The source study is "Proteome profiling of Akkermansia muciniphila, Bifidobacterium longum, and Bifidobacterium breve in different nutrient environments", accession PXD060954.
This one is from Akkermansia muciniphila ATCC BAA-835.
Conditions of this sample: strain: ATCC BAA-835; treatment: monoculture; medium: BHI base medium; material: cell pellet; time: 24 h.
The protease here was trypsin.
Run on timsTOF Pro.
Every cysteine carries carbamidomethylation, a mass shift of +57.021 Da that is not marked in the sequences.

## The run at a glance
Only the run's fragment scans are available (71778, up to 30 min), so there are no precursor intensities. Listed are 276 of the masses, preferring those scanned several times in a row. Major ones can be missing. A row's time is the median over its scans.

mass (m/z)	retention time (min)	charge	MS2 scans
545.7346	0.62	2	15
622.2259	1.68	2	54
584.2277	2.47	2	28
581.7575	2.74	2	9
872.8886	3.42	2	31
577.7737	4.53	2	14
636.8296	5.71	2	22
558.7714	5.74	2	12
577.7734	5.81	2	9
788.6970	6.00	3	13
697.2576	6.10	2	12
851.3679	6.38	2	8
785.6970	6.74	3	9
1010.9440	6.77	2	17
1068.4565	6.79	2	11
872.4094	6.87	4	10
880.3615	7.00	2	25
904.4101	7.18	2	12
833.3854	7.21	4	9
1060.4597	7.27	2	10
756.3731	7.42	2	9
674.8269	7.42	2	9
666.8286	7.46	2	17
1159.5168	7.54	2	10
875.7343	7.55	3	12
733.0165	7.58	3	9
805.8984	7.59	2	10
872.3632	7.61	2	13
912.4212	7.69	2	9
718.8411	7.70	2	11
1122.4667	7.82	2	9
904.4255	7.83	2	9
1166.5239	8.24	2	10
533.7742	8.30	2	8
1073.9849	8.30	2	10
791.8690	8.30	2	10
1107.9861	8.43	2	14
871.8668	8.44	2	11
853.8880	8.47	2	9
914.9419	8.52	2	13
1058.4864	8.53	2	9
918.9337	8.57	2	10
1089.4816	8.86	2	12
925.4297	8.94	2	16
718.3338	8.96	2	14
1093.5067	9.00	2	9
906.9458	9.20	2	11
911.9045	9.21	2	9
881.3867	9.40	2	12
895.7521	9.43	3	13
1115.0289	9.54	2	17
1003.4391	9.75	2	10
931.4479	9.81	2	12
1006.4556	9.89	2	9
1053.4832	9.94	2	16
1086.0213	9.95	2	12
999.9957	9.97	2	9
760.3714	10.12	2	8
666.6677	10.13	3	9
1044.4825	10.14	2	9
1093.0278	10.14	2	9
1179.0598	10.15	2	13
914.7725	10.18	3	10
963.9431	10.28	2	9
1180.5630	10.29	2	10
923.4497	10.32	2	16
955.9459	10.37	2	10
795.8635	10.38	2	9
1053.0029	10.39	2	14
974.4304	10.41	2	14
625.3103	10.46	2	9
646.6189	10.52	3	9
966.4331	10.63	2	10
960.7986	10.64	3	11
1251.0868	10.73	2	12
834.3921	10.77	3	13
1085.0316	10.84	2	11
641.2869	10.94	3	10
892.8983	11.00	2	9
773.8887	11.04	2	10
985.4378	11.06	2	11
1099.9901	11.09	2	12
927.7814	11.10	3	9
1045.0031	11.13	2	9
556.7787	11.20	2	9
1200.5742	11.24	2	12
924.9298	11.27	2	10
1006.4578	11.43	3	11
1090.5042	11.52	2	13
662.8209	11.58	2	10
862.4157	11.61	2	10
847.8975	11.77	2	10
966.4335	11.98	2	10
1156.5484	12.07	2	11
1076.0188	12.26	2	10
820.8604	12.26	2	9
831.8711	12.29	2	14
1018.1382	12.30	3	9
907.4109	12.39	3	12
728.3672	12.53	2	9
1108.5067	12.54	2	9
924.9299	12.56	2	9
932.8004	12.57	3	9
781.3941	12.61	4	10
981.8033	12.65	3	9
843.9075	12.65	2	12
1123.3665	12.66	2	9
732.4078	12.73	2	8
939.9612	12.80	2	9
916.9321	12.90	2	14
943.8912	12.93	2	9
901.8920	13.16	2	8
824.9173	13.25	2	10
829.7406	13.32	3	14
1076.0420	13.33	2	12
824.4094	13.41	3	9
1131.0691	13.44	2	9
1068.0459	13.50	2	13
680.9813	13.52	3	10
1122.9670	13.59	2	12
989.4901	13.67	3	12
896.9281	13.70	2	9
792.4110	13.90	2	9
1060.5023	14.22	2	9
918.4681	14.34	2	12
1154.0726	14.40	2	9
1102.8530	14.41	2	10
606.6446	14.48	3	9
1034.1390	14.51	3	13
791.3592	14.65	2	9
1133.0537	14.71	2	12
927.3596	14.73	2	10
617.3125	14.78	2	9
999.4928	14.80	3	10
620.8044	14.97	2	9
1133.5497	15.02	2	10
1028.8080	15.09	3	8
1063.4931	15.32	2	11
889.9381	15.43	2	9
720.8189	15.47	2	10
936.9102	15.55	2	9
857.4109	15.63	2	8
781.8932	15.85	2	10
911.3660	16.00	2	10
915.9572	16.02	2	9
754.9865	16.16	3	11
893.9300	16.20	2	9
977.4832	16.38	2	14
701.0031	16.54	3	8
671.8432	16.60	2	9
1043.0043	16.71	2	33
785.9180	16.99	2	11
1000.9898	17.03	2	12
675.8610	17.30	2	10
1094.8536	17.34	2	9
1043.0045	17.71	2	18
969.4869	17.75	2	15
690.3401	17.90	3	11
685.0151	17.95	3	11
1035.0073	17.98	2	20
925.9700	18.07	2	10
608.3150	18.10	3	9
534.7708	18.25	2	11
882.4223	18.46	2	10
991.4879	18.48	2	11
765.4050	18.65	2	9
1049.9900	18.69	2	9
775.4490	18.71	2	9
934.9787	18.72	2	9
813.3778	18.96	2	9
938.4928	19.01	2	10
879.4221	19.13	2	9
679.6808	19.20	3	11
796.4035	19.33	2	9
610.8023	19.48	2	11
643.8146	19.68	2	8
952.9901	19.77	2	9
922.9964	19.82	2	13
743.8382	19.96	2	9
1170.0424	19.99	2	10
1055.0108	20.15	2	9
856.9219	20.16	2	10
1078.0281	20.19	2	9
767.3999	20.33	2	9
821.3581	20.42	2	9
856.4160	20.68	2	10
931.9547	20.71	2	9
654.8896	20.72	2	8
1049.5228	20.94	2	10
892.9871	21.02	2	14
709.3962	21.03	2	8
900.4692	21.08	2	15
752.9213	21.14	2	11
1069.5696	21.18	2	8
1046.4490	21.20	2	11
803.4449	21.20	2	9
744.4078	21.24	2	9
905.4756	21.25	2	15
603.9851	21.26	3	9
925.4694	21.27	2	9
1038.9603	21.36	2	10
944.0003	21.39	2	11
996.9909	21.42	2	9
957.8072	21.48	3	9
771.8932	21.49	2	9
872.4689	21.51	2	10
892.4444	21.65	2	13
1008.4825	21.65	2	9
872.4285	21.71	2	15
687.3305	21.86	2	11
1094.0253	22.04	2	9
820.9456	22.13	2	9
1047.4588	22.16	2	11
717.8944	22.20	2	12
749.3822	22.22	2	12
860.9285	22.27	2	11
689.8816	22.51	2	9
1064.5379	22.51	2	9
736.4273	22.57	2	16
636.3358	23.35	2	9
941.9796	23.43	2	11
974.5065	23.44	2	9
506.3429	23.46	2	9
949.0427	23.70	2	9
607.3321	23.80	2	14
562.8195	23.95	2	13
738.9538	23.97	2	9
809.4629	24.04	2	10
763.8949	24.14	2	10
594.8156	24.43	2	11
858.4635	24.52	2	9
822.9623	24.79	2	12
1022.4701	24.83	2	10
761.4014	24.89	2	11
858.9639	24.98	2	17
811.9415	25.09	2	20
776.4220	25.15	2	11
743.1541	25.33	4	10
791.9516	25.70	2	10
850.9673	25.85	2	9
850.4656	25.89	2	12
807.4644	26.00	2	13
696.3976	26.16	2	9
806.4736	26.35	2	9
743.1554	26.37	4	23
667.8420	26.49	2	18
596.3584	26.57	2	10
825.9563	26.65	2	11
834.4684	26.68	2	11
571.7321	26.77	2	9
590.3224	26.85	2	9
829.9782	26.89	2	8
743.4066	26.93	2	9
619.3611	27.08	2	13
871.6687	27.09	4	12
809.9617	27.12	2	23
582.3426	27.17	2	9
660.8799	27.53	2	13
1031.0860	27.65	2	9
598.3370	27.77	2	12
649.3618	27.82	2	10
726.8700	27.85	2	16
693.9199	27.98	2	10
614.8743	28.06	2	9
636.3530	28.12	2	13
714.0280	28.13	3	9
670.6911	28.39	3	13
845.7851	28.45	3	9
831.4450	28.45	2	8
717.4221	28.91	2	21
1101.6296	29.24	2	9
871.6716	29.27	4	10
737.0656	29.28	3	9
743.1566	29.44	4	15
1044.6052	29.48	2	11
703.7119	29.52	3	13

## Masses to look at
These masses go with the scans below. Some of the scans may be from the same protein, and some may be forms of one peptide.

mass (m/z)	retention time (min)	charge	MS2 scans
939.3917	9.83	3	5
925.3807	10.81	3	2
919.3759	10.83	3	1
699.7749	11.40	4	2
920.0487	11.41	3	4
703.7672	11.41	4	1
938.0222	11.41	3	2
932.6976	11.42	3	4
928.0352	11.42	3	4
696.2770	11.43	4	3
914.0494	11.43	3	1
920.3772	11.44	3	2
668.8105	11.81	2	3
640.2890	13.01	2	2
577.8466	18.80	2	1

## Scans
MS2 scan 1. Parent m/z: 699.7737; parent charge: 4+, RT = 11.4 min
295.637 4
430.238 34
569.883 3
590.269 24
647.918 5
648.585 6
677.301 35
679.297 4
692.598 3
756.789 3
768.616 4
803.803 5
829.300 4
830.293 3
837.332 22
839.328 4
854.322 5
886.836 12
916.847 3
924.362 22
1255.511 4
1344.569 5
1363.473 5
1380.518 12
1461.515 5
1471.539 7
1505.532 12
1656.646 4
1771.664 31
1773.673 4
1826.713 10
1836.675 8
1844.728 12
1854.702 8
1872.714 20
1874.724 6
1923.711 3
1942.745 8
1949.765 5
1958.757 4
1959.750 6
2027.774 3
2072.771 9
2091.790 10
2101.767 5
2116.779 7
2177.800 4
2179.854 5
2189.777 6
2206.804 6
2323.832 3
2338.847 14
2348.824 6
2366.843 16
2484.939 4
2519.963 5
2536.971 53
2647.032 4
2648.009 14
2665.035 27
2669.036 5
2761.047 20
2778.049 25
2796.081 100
Labelled peaks: y4 430.238, y5 590.269, y5^2+ 295.637, y6 677.301, y7 837.332, y8 924.362, y12 1363.473, y14 1505.532, y15^2+ 803.803, y16^2+ 854.322, y17 1836.675, y18 1949.765, y20 2179.854, y23 2536.971, y24 2665.035, b16 1771.664, b17 1872.714, b18 1959.750, b20 2206.804, b21 2366.843, y23-NH3 2519.963, y24-H2O 2647.032, y24-NH3 2648.009, b7-H2O 829.300, b7-NH3 830.293, b12-H2O 1344.569, b17-H2O 1854.702, b18-NH3 1942.745, b19-H2O 2101.767, b20-NH3 2189.777, b21-H2O 2348.824, a17 1844.728, a21 2338.847, prec 2796.081
Possible peptides: {"MQDNQTELETTAAANDTSCSCPSAR with a calcium ion in place of two protons (+37.947 Da) (unlocalised)": 0.90}
Source protein: DUF883 domain-containing protein (Amuc_0162, B2ULW2)

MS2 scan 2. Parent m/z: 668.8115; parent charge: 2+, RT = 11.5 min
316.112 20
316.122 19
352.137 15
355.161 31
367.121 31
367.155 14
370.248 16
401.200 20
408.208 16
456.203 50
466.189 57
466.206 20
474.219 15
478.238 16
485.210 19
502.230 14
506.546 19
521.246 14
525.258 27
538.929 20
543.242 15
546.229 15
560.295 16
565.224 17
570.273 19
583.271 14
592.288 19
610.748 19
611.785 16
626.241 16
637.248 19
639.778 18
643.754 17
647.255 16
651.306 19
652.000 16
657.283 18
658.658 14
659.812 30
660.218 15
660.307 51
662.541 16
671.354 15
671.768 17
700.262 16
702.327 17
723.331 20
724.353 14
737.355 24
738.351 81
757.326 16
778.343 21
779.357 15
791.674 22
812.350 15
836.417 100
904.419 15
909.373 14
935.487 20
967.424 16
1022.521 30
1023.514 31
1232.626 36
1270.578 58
Labelled peaks: y6 724.353, b9^2+ 546.229, prec-H2O^2+ 659.812, prec-NH3^2+ 660.307
Possible peptides: {"QFHEAGEEYVK": 0.35, "another sequence or form": 0.65}
Source protein: a variant or close relative of DUF883 domain-containing protein (Amuc_0162, B2ULW2), if the peptide is right
Likely interfering peptide: EGESVVTPMSSSK, charge 2, m/z 669.31; its peaks: b3 316.112, y4 408.208, b7 702.327, y7 737.355, y8 836.417, y9 935.487, y10 1022.521

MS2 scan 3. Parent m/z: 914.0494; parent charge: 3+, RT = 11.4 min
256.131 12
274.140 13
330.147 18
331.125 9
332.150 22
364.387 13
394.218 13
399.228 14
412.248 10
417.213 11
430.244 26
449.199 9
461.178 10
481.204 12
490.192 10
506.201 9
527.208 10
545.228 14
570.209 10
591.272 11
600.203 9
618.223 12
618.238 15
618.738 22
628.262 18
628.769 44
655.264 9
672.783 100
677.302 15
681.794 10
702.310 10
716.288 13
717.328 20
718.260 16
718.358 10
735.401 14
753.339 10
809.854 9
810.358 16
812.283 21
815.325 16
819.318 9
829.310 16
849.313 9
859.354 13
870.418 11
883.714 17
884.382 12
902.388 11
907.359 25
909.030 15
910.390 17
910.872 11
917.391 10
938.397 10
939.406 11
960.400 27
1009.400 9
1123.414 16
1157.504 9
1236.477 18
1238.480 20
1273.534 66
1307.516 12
Labelled peaks: y4 430.244, y6 677.302, y11 1236.477, y11^2+ 618.738, y12 1307.516, b8 960.400, y6-H2O^2+ 330.147, y7-H2O 819.318, y14-H2O^2+ 716.288, y18-H2O^2+ 938.397, b5-NH3 600.203, b7-H2O 829.310, b11-H2O 1273.534, internal PSA 256.131, internal TTA 274.140
Possible peptides: {"MQDNQTELETTAAANDT[Dehydrated]SCSCPSAR": 0.15, "MQDNQTELETTAAANDTS[Dehydrated]CSCPSAR": 0.10, "MQDNQTELETTAAAND[Dehydrated]TSCSCPSAR": 0.10, "another sequence or form": 0.65}
Source protein: DUF883 domain-containing protein (Amuc_0162, B2ULW2), if the peptide is right

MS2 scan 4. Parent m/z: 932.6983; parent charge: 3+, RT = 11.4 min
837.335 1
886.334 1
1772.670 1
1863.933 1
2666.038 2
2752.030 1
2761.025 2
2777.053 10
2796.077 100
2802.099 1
Labelled peaks: y7 837.335, prec 2796.077
Possible peptides: {"MQDNQTELETTAAANDTSCSCPSAR and a calcium ion in place of two protons (+37.947 Da), position not fixed by the fragments": 0.40, "another sequence or form": 0.60}
Source protein: DUF883 domain-containing protein (Amuc_0162, B2ULW2), if the peptide is right

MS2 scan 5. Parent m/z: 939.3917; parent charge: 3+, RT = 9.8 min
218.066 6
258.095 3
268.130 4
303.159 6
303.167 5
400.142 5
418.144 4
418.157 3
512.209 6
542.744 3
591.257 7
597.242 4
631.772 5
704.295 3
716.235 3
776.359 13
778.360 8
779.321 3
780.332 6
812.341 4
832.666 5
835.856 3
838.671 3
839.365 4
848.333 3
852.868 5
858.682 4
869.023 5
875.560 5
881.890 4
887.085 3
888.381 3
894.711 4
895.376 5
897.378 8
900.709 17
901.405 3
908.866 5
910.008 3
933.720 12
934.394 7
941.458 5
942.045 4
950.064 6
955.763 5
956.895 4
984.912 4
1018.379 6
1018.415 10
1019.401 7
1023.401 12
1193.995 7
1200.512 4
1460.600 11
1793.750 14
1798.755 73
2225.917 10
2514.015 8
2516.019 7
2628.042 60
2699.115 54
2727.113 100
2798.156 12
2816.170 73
Labelled peaks: y17 1798.755, b8 1018.415, prec-NH3^3+ 933.720
Possible peptides: {"[Acetyl]-M[Oxidation]QDNQTELETTAAANDTSCSCPSAR": 0.40, "DGAPCFSCQGGNYFPGIMHACWRK": 0.15, "another sequence or form": 0.45}
Source protein: DUF883 domain-containing protein (Amuc_0162, B2ULW2), if the peptide is right

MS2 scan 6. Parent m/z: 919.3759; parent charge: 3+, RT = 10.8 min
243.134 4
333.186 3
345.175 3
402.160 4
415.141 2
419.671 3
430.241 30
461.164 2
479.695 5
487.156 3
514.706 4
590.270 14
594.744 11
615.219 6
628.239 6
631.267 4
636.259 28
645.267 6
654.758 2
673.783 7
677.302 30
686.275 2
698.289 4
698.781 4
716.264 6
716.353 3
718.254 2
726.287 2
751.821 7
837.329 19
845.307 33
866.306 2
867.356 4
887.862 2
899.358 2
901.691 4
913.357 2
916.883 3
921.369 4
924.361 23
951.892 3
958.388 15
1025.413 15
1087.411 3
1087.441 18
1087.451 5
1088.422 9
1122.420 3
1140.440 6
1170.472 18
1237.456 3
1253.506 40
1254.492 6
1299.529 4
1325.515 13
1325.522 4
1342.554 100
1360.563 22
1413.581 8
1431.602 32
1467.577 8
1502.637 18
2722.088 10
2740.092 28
Relative to scan 1, this peptide measures about 39.96 Da lighter. Recurring here: scan 1's y4, y5, y6, y7 and y8.
Labelled peaks: y3 333.186, y4 430.241, y5 590.270, y6 677.302, y7 837.329, y8 924.361, y9 1025.413, y10 1140.440, y11 1254.492, y12 1325.522, y13^2+ 698.781, y14 1467.577, b4 487.156, b5 615.219, b6 716.264, b7 845.307, b8 958.388, b9 1087.441, b12 1360.563, b13 1431.602, b14 1502.637, y10-H2O 1122.420, y11-NH3 1237.456, y12-NH3^2+ 654.758, b10-H2O 1170.472, b12-H2O 1342.554, b13-H2O 1413.581, internal EL 243.134, internal TTAA 345.175, internal ANDT 402.160
Possible peptides: {"M[Oxidation]QD[Dehydrated]NQTELETTAAANDTSCSCPSAR": 0.70, "M[Oxidation]QDNQT[Dehydrated]ELETTAAANDTSCSCPSAR": 0.10, "another sequence or form": 0.20}
Source protein: DUF883 domain-containing protein (Amuc_0162, B2ULW2), if the peptide is right

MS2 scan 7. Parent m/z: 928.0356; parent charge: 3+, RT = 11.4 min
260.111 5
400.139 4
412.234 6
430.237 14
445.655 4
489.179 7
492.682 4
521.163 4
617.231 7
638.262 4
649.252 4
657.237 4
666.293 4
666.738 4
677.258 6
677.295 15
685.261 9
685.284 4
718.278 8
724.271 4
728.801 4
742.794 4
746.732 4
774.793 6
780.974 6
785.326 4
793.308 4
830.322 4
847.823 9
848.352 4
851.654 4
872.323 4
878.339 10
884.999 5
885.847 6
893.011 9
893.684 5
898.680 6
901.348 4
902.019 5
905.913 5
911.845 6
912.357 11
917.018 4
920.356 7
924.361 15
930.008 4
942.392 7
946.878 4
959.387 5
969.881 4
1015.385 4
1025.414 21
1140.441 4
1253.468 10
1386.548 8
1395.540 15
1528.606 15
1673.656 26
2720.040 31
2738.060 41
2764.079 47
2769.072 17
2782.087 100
Against scan 1, this peptide measures about 13.98 Da lighter. The peaks in common include that scan's y4, y6 and y8.
Labelled peaks: y4 430.237, y6 677.295, y8 924.361, y9 1025.414, y10 1140.441, y17^2+ 911.845, b2 260.111, b4 489.179, b5 617.231, b6 718.278, b12 1386.548, b14 1528.606, y4-H2O 412.234, y18-H2O^2+ 959.387, y23-NH3^2+ 1253.468, b8-H2O 942.392, prec 2782.087
Possible peptides: {"MQDNQTELETTAAANDTSCSCPSAR and an aluminium ion in place of three protons (+23.958 Da), position not fixed by the fragments": 0.90}
Source protein: DUF883 domain-containing protein (Amuc_0162, B2ULW2)

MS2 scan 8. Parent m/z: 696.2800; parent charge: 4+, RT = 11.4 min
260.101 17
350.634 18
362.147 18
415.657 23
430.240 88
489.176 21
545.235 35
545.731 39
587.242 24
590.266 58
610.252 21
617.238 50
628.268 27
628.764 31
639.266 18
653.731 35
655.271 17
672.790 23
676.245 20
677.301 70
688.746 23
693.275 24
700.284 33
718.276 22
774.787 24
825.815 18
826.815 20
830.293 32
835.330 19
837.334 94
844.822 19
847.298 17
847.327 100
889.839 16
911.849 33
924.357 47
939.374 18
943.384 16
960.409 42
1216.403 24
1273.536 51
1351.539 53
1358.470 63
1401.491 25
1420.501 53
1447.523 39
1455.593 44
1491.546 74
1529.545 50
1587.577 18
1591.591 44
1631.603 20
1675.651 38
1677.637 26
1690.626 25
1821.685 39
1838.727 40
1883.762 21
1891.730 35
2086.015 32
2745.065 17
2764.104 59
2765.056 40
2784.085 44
Same neutral mass as scan 7, in a different charge state and at about the same time. A modification may sit on another residue here, which would move the fragments between the two sites. Recurring here: that scan's b4, b5, b6, y4, y6, y8 and y17^2+.
Labelled peaks: y4 430.240, y5 590.266, y6 677.301, y7 837.334, y8 924.357, y13 1420.501, y14 1491.546, y17^2+ 911.849, b2 260.101, b4 489.176, b5 617.238, b6 718.276, b7 847.327, b8 960.409, y16-H2O 1675.651, b6-H2O 700.284, b7-NH3 830.293, b8-NH3 943.384, b11-H2O 1273.536
Possible peptides: {"MQDNQTELETTAAANDTSCSCPSAR and an aluminium ion in place of three protons (+23.958 Da), position not fixed by the fragments": 0.90}
Source protein: DUF883 domain-containing protein (Amuc_0162, B2ULW2)

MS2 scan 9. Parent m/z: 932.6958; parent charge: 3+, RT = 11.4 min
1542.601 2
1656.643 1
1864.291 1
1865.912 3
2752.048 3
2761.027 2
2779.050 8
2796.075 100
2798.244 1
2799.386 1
Labelled peaks: b14 1542.601, b15 1656.643, prec 2796.075
Possible peptides: {"MQDNQTELETTAAANDTSCSCPSAR, carrying a calcium ion in place of two protons (+37.947 Da) at an undetermined site": 0.35, "another sequence or form": 0.65}
Source protein: DUF883 domain-containing protein (Amuc_0162, B2ULW2), if the peptide is right

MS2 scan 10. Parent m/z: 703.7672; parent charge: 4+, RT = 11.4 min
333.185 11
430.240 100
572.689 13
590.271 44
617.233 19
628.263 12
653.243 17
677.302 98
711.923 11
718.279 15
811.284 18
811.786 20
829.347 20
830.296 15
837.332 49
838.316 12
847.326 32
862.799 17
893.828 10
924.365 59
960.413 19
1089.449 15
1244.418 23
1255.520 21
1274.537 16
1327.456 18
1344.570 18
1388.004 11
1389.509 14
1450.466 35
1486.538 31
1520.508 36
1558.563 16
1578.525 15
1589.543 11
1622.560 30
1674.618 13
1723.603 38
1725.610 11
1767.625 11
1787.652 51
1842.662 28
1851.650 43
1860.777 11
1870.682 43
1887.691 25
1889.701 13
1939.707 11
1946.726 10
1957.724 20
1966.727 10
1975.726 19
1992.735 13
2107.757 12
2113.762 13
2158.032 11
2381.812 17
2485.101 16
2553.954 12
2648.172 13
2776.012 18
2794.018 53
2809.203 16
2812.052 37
Labelled peaks: y3 333.185, y4 430.240, y5 590.271, y6 677.302, y7 837.332, y8 924.365, b16 1787.652, b18 1975.726, b17-H2O 1870.682, b18-H2O 1957.724, prec 2812.052
Possible peptides: {"M[Oxidation]QDNQTELETTAAANDTSCSCPSAR, carrying a calcium ion in place of two protons (+37.947 Da) at an undetermined site": 0.40, "another sequence or form": 0.60}
Source protein: DUF883 domain-containing protein (Amuc_0162, B2ULW2), if the peptide is right

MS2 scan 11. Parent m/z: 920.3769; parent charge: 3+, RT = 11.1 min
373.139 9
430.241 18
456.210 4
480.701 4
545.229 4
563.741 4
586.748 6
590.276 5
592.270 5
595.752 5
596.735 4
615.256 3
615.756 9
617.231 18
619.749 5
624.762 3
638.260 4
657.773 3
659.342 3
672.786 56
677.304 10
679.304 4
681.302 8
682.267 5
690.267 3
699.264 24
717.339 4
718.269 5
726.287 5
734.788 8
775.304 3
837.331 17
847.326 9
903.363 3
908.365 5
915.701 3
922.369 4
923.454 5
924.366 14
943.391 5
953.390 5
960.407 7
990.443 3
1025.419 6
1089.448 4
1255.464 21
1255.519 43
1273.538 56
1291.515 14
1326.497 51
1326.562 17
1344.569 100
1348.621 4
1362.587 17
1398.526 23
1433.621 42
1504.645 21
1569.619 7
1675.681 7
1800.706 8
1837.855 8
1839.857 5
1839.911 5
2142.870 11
Relative to scan 7, this peptide measures about 22.98 Da lighter. Recurring here: that scan's b5, b6, y4, y6, y8 and y9.
Labelled peaks: y4 430.241, y5 590.276, y6 677.304, y7 837.331, y8 924.366, y9 1025.419, y11 1255.464, y12 1326.497, y13^2+ 699.264, y14^2+ 734.788, y15 1569.619, y20 2142.870, b5 617.231, b6 718.269, b7 847.326, b8 960.407, b9 1089.448, b12 1362.587, b13 1433.621, b14 1504.645, y13-H2O^2+ 690.267, y14-NH3^2+ 726.287, b8-NH3 943.391, b11-H2O 1273.538, b12-H2O 1344.569
Possible peptides: {"MQDNQTELETTAAAN[Deamidated]DTSCSCPSAR": 0.95}
Source protein: DUF883 domain-containing protein (Amuc_0162, B2ULW2)

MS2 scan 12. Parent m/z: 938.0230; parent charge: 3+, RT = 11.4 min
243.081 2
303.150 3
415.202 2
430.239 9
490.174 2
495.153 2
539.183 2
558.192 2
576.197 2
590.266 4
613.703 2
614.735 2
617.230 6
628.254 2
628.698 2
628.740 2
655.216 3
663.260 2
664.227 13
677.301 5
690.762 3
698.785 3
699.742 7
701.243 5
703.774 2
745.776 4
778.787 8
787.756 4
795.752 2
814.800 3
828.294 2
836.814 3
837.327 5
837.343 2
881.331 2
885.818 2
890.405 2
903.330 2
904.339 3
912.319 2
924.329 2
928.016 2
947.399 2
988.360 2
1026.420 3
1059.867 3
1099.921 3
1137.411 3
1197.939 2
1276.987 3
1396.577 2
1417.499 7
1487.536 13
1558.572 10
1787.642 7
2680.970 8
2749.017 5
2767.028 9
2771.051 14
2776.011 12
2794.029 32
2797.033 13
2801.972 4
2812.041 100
Labelled peaks: y4 430.239, y5 590.266, y6 677.301, y7 837.327, y12^2+ 663.260, y13 1396.577, y13^2+ 698.785, b13 1487.536, b14 1558.572, b16 1787.642, y18-H2O^2+ 947.399, prec 2812.041
Possible peptides: {"M[Oxidation]QDNQTELETTAAANDTSCSCPSAR + a calcium ion in place of two protons (+37.947 Da) (site open)": 0.40, "another sequence or form": 0.60}
Source protein: DUF883 domain-containing protein (Amuc_0162, B2ULW2), if the peptide is right

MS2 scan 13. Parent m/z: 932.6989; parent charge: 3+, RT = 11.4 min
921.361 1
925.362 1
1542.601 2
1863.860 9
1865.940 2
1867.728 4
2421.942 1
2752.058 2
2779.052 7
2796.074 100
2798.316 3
Labelled peaks: y22 2421.942, b14 1542.601, prec 2796.074
Possible peptides: {"MQDNQTELETTAAANDTSCSCPSAR with a calcium ion in place of two protons (+37.947 Da) (unlocalised)": 0.40, "another sequence or form": 0.60}
Source protein: DUF883 domain-containing protein (Amuc_0162, B2ULW2), if the peptide is right

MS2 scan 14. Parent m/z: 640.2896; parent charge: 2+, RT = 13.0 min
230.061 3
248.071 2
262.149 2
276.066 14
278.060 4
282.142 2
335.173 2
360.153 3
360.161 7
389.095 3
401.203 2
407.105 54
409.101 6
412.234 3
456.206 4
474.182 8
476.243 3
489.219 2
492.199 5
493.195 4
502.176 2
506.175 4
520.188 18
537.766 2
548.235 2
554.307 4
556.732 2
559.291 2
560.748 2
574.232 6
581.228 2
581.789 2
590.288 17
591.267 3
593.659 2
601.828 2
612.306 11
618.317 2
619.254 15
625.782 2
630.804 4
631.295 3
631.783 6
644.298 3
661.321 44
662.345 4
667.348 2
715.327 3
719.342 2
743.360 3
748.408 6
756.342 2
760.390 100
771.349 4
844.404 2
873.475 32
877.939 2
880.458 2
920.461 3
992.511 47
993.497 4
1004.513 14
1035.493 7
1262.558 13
Labelled peaks: y2 262.149, y4 476.243, y5 590.288, y6 661.321, y7 760.390, y8 873.475, y9 1004.513, b2 276.066, b3 407.105, b4 520.188, b5 619.254, y6-NH3 644.298, y7-NH3 743.360, b3-H2O 389.095, b4-H2O 502.176, a2 248.071, prec-NH3^2+ 631.783
Possible peptides: {"CDMIVANDVSR": 0.99}
Source protein: Phosphopantothenate--cysteine ligase (Amuc_0471, B2UNT9)

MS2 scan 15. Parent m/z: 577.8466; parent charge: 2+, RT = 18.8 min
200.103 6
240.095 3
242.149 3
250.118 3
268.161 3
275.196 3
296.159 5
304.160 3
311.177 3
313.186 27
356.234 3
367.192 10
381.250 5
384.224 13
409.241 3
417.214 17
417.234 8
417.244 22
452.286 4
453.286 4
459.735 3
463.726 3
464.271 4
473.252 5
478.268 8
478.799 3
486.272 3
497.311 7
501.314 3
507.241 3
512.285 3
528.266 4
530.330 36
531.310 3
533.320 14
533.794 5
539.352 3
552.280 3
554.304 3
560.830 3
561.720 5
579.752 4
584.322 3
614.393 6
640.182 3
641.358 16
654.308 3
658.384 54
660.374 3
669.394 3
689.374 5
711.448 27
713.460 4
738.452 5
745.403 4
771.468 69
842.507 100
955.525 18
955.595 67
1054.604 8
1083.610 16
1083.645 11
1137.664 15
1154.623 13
Labelled peaks: y2 304.160, y3 417.244, y4 530.330, y5 658.384, y6 771.468, y7 842.507, y8 955.595, y9 1083.645, b2 200.103, b3 313.186, b4 384.224, b5 497.311, b7 738.452, y5-NH3 641.358, y9-H2O^2+ 533.320, b3-NH3 296.159, b4-NH3 367.192, internal QI 242.149
Possible peptides: {"AQIALQIIER": 0.99}
Source protein: Phosphopantothenate--cysteine ligase (Amuc_0471, B2UNT9)

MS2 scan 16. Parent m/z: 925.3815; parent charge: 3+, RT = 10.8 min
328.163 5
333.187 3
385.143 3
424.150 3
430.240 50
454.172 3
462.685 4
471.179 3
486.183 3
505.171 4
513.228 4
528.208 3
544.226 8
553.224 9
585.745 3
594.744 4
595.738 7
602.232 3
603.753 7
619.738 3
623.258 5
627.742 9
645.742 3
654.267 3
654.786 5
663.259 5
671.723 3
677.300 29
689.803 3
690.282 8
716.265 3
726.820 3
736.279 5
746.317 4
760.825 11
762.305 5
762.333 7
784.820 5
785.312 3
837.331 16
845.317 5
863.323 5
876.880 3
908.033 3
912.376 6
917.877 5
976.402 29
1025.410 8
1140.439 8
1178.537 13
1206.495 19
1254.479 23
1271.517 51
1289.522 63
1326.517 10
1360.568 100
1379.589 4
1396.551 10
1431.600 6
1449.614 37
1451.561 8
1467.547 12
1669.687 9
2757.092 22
Against scan 7, this peptide measures about 7.96 Da lighter. Shared peaks include that scan's y4, y6, y9 and y10.
Labelled peaks: y3 333.187, y4 430.240, y6 677.300, y7 837.331, y8^2+ 462.685, y9 1025.410, y10 1140.439, y11 1254.479, y11^2+ 627.742, y12^2+ 663.259, y13 1396.551, y15^2+ 784.820, y16 1669.687, b4 505.171, b7 863.323, b8 976.402, b10 1206.495, b13 1449.614, y8-NH3^2+ 454.172, b6-H2O 716.265, b11-H2O 1289.522, b12-H2O 1360.568, b13-H2O 1431.600, internal AAAN 328.163
Possible peptides: {"M[Oxidation]QDNQTELETTAAANDTSCSCPSAR": 0.99}
Source protein: DUF883 domain-containing protein (Amuc_0162, B2ULW2)

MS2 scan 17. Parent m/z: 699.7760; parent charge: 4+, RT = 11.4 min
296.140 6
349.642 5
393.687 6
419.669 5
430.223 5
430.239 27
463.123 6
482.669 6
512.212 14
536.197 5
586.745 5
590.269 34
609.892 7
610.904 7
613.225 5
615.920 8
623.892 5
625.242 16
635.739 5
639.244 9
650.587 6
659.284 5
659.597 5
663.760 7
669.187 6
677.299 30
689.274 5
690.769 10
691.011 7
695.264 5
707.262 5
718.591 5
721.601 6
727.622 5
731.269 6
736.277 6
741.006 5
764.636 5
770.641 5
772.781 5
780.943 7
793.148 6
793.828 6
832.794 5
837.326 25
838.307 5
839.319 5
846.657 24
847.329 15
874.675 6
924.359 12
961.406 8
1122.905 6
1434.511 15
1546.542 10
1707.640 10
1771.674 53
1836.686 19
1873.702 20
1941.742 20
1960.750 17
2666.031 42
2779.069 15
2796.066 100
Labelled peaks: y4 430.239, y5 590.269, y6 677.299, y7 837.326, y8 924.359, y13 1434.511, y16 1707.640, y17 1836.686, b7 847.329, b16 1771.674, y6-H2O 659.284, b18-H2O 1941.742, prec-H2O^4+ 695.264, prec 2796.066
Possible peptides: {"MQDNQTELETTAAANDTSCSCPSAR + a potassium ion in place of a proton (+37.956 Da) (site open)": 0.40, "another sequence or form": 0.60}
Source protein: DUF883 domain-containing protein (Amuc_0162, B2ULW2), if the peptide is right

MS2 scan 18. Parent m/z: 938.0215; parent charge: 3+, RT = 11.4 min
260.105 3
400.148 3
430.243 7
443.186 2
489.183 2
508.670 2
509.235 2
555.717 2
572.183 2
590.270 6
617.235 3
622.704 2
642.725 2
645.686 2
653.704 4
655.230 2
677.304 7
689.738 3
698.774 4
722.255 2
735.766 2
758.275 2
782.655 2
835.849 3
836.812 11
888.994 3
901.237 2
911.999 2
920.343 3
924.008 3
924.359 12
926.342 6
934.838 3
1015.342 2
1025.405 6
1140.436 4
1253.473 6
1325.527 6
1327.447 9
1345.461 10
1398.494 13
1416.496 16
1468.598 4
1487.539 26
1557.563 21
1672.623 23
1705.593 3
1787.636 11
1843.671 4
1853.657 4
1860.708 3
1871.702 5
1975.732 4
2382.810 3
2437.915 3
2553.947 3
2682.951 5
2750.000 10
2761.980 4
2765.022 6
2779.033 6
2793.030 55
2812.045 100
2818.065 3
Labelled peaks: y4 430.243, y5 590.270, y6 677.304, y8 924.359, y9 1025.405, y10 1140.436, y12 1325.527, y13^2+ 698.774, b11 1345.461, b12 1416.496, b13 1487.539, b15 1672.623, b16 1787.636, b18 1975.732, b21 2382.810, b11-H2O 1327.447, b12-H2O 1398.494, b17-NH3 1871.702, prec 2812.045
Possible peptides: {"M[Oxidation]QDNQTELETTAAANDTSCSCPSAR with a calcium ion in place of two protons (+37.947 Da); the site is not settled": 0.40, "another sequence or form": 0.60}
Source protein: DUF883 domain-containing protein (Amuc_0162, B2ULW2), if the peptide is right

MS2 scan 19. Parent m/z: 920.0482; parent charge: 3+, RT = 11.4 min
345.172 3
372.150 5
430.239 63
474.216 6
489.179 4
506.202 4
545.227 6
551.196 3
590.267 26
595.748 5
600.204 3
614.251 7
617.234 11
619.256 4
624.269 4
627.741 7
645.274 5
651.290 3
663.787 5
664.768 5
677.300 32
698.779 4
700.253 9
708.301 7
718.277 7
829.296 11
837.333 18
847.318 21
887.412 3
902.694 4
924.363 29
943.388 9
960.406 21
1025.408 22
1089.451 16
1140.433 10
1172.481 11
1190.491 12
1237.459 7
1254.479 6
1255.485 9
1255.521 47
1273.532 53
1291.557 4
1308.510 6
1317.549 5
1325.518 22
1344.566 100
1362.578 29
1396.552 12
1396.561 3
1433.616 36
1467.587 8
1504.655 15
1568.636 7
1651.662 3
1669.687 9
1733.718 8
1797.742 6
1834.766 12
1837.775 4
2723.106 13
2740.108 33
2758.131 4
Compared with scan 11, this peptide measures about 0.99 Da lighter. The peaks in common include that scan's b13, b14, y4, y5, y6, y7, y8 and y9. Moved by the same mass, divided by the ion's charge: that scan's y11 to 1254.479, y12 to 1325.518, y13^2+ to 698.779, y15 to 1568.636.
Labelled peaks: y4 430.239, y5 590.267, y6 677.300, y7 837.333, y8 924.363, y9 1025.408, y10 1140.433, y11 1254.479, y11^2+ 627.741, y12 1325.518, y13 1396.561, y13^2+ 698.779, y14 1467.587, y15 1568.636, y16 1669.687, b4 489.179, b5 617.234, b6 718.277, b7 847.318, b8 960.406, b9 1089.451, b10 1190.491, b11 1291.557, b12 1362.578, b13 1433.616, b14 1504.655, b16 1733.718, b17 1834.766, y11-NH3 1237.459, y16-H2O 1651.662, b5-NH3 600.204, b8-NH3 943.388, b10-H2O 1172.481, b11-H2O 1273.532, b12-H2O 1344.566, prec 2758.131, internal AAND 372.150, y11 13C 1255.485
Possible peptides: {"MQDNQTELETTAAANDTSCSCPSAR": 0.99}
Source protein: DUF883 domain-containing protein (Amuc_0162, B2ULW2)

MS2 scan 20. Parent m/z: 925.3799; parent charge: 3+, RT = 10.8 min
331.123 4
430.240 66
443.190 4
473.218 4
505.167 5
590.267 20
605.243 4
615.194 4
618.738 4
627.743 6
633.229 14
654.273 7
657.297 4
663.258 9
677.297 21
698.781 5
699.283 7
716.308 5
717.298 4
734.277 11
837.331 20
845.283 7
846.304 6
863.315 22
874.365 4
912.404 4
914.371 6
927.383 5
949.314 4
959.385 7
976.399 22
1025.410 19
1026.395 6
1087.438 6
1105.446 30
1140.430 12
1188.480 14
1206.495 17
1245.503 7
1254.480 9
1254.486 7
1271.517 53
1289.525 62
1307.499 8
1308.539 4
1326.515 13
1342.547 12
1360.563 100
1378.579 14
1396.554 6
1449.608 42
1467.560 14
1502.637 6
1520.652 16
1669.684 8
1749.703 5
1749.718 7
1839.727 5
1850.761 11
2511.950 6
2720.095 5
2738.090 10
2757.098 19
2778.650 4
Same precursor as scan 16 and at about the same time. Recurring here: that scan's y7, y9, y10, y11, y11^2+, y12^2+, y13 and y16.
Labelled peaks: y4 430.240, y5 590.267, y6 677.297, y7 837.331, y9 1025.410, y10 1140.430, y11 1254.486, y11^2+ 627.743, y12^2+ 663.258, y13 1396.554, y13^2+ 698.781, y16 1669.684, b4 505.167, b5 633.229, b6 734.277, b7 863.315, b8 976.399, b9 1105.446, b10 1206.495, b12 1378.579, b13 1449.608, b14 1520.652, b16 1749.718, b17 1850.761, y11-H2O^2+ 618.738, y12-H2O 1307.499, b8-CH4SO 912.404, b8-NH3 959.385, b9-H2O 1087.438, b10-H2O 1188.480, b11-H2O 1289.525, b12-H2O 1360.563, b14-H2O 1502.637, b23-NH3 2511.950, internal NDT 331.123, y13^2+ 13C 699.283
Possible peptides: {"M[Oxidation]QDNQTELETTAAANDTSCSCPSAR": 0.99}
Source protein: DUF883 domain-containing protein (Amuc_0162, B2ULW2)

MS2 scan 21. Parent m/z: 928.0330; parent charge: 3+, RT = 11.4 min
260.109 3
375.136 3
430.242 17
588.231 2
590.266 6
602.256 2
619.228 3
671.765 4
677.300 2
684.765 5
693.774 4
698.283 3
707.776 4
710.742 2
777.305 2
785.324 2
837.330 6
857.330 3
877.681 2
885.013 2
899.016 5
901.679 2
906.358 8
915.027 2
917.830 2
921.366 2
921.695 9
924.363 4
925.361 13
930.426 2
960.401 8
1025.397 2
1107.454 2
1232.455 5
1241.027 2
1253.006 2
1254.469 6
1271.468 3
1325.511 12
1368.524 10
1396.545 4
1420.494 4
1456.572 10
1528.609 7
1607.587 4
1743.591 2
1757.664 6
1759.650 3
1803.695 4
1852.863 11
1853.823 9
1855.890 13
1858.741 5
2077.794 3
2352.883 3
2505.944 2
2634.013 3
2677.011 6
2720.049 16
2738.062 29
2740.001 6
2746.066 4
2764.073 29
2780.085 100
The same precursor as scan 7 and at about the same time. Recurring here: that scan's b2, b14, y4, y6, y8 and y9.
Labelled peaks: y4 430.242, y5 590.266, y6 677.300, y7 837.330, y8 924.363, y9 1025.397, y11 1254.469, y12 1325.511, y13 1396.545, b2 260.109, b3 375.136, b8 960.401, b14 1528.609, b16 1757.664, b17 1858.741, b21 2352.883, y8-H2O 906.358, y11-NH3^2+ 619.228, y23-NH3 2505.944, y23-H2O^2+ 1253.006, y24-NH3 2634.013, b12-H2O 1368.524
Possible peptides: {"MQDNQTELETTAAANDTSCSCPSAR + an aluminium ion in place of three protons (+23.958 Da) (site open)": 0.90}
Source protein: DUF883 domain-containing protein (Amuc_0162, B2ULW2)

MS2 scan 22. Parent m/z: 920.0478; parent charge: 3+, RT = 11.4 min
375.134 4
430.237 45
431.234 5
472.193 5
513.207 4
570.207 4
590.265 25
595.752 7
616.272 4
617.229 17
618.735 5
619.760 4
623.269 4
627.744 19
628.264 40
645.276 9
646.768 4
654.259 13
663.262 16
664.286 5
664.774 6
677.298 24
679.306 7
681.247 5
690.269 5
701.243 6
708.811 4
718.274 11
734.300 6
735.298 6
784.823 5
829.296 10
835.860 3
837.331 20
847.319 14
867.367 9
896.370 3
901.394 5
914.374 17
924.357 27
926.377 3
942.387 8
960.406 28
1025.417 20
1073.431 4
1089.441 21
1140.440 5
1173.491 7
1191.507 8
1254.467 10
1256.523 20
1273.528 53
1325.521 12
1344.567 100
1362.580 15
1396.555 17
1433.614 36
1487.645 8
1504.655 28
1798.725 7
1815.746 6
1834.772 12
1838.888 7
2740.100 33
The same precursor as scan 19 and at about the same time. Recurring here: scan 19's y7, y8, y9, y10, y11, y11^2+, y12 and y13.
Labelled peaks: y4 430.237, y5 590.265, y6 677.298, y7 837.331, y8 924.357, y9 1025.417, y9^2+ 513.207, y10 1140.440, y11 1254.467, y11^2+ 627.744, y12 1325.521, y12^2+ 663.262, y13 1396.555, y14^2+ 734.300, y15^2+ 784.823, y17 1798.725, b3 375.134, b5 617.229, b6 718.274, b7 847.319, b8 960.406, b9 1089.441, b12 1362.580, b13 1433.614, b14 1504.655, b17 1834.772, y11-H2O^2+ 618.735, y12-H2O^2+ 654.259, y13-NH3^2+ 690.269, b6-NH3 701.243, b8-H2O 942.387, b10-NH3 1173.491, b11-H2O 1273.528, b12-H2O 1344.567, b14-NH3 1487.645, prec-NH3^3+ 914.374
Possible peptides: {"MQDNQTELETTAAANDTSCSCPSAR": 0.99}
Source protein: DUF883 domain-containing protein (Amuc_0162, B2ULW2)

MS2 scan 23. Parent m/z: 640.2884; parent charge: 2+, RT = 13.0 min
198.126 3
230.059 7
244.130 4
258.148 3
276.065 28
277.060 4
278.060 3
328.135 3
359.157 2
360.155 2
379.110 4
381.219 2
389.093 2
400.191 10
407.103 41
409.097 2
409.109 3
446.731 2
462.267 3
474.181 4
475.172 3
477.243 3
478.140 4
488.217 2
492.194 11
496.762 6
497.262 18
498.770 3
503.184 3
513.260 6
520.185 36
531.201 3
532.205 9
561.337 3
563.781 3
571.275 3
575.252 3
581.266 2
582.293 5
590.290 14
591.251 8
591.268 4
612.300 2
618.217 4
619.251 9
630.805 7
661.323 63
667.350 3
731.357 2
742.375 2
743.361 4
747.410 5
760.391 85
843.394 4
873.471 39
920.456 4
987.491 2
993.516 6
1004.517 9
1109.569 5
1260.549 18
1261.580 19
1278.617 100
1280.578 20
Same precursor as scan 14 and at about the same time. The peaks in common include scan 14's b3, b4, b5, y5, y6, y7, y8 and y9.
Labelled peaks: y5 590.290, y6 661.323, y7 760.391, y8 873.471, y9 1004.517, b2 276.065, b3 407.103, b4 520.185, b5 619.251, y7-H2O 742.375, y7-NH3 743.361, y9-NH3 987.491, b3-H2O 389.093, a3 379.110, a4 492.194, internal DMI 360.155
Possible peptides: {"CDMIVANDVSR": 0.99}
Source protein: Phosphopantothenate--cysteine ligase (Amuc_0471, B2UNT9)

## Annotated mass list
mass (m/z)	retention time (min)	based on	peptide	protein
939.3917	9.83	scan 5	[Acetyl]-M[Oxidation]QDNQTELETTAAANDTSCSCPSAR (only a guess)	DUF883 domain-containing protein (B2ULW2), if the peptide is right
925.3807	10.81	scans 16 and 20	M[Oxidation]QDNQTELETTAAANDTSCSCPSAR	DUF883 domain-containing protein (B2ULW2)
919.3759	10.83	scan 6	M[Oxidation]QD[Dehydrated]NQTELETTAAANDTSCSCPSAR (uncertain)	DUF883 domain-containing protein (B2ULW2), if the peptide is right
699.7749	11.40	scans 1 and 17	MQDNQTELETTAAANDTSCSCPSAR plus a calcium ion in place of two protons (+37.947 Da), site not determined	DUF883 domain-containing protein (B2ULW2)
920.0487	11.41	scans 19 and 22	MQDNQTELETTAAANDTSCSCPSAR	DUF883 domain-containing protein (B2ULW2)
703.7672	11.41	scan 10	M[Oxidation]QDNQTELETTAAANDTSCSCPSAR + a calcium ion in place of two protons (+37.947 Da) (site open) (only a guess)	DUF883 domain-containing protein (B2ULW2), if the peptide is right
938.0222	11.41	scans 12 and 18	M[Oxidation]QDNQTELETTAAANDTSCSCPSAR with a calcium ion in place of two protons (+37.947 Da) (unlocalised) (only a guess)	DUF883 domain-containing protein (B2ULW2), if the peptide is right
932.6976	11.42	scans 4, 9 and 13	MQDNQTELETTAAANDTSCSCPSAR with a calcium ion in place of two protons (+37.947 Da) (unlocalised) (only a guess)	DUF883 domain-containing protein (B2ULW2), if the peptide is right
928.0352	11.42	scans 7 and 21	MQDNQTELETTAAANDTSCSCPSAR, carrying an aluminium ion in place of three protons (+23.958 Da) at an undetermined site	DUF883 domain-containing protein (B2ULW2)
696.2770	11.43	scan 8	MQDNQTELETTAAANDTSCSCPSAR and an aluminium ion in place of three protons (+23.958 Da), position not fixed by the fragments	DUF883 domain-containing protein (B2ULW2)
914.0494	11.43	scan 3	MQDNQTELETTAAANDT[Dehydrated]SCSCPSAR (only a guess)	DUF883 domain-containing protein (B2ULW2), if the peptide is right
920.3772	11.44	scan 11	MQDNQTELETTAAAN[Deamidated]DTSCSCPSAR	DUF883 domain-containing protein (B2ULW2)
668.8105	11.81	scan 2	QFHEAGEEYVK (only a guess)	a variant or close relative of DUF883 domain-containing protein (B2ULW2), if the peptide is right
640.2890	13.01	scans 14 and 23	CDMIVANDVSR	Phosphopantothenate--cysteine ligase (B2UNT9)
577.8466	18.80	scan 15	AQIALQIIER	Phosphopantothenate--cysteine ligase (B2UNT9)

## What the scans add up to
- Scans 14, 15 and 23: 2 peptides of Phosphopantothenate--cysteine ligase (Amuc_0471, B2UNT9). These scans cover residues 159-169 and 198-207 of its 227 residues.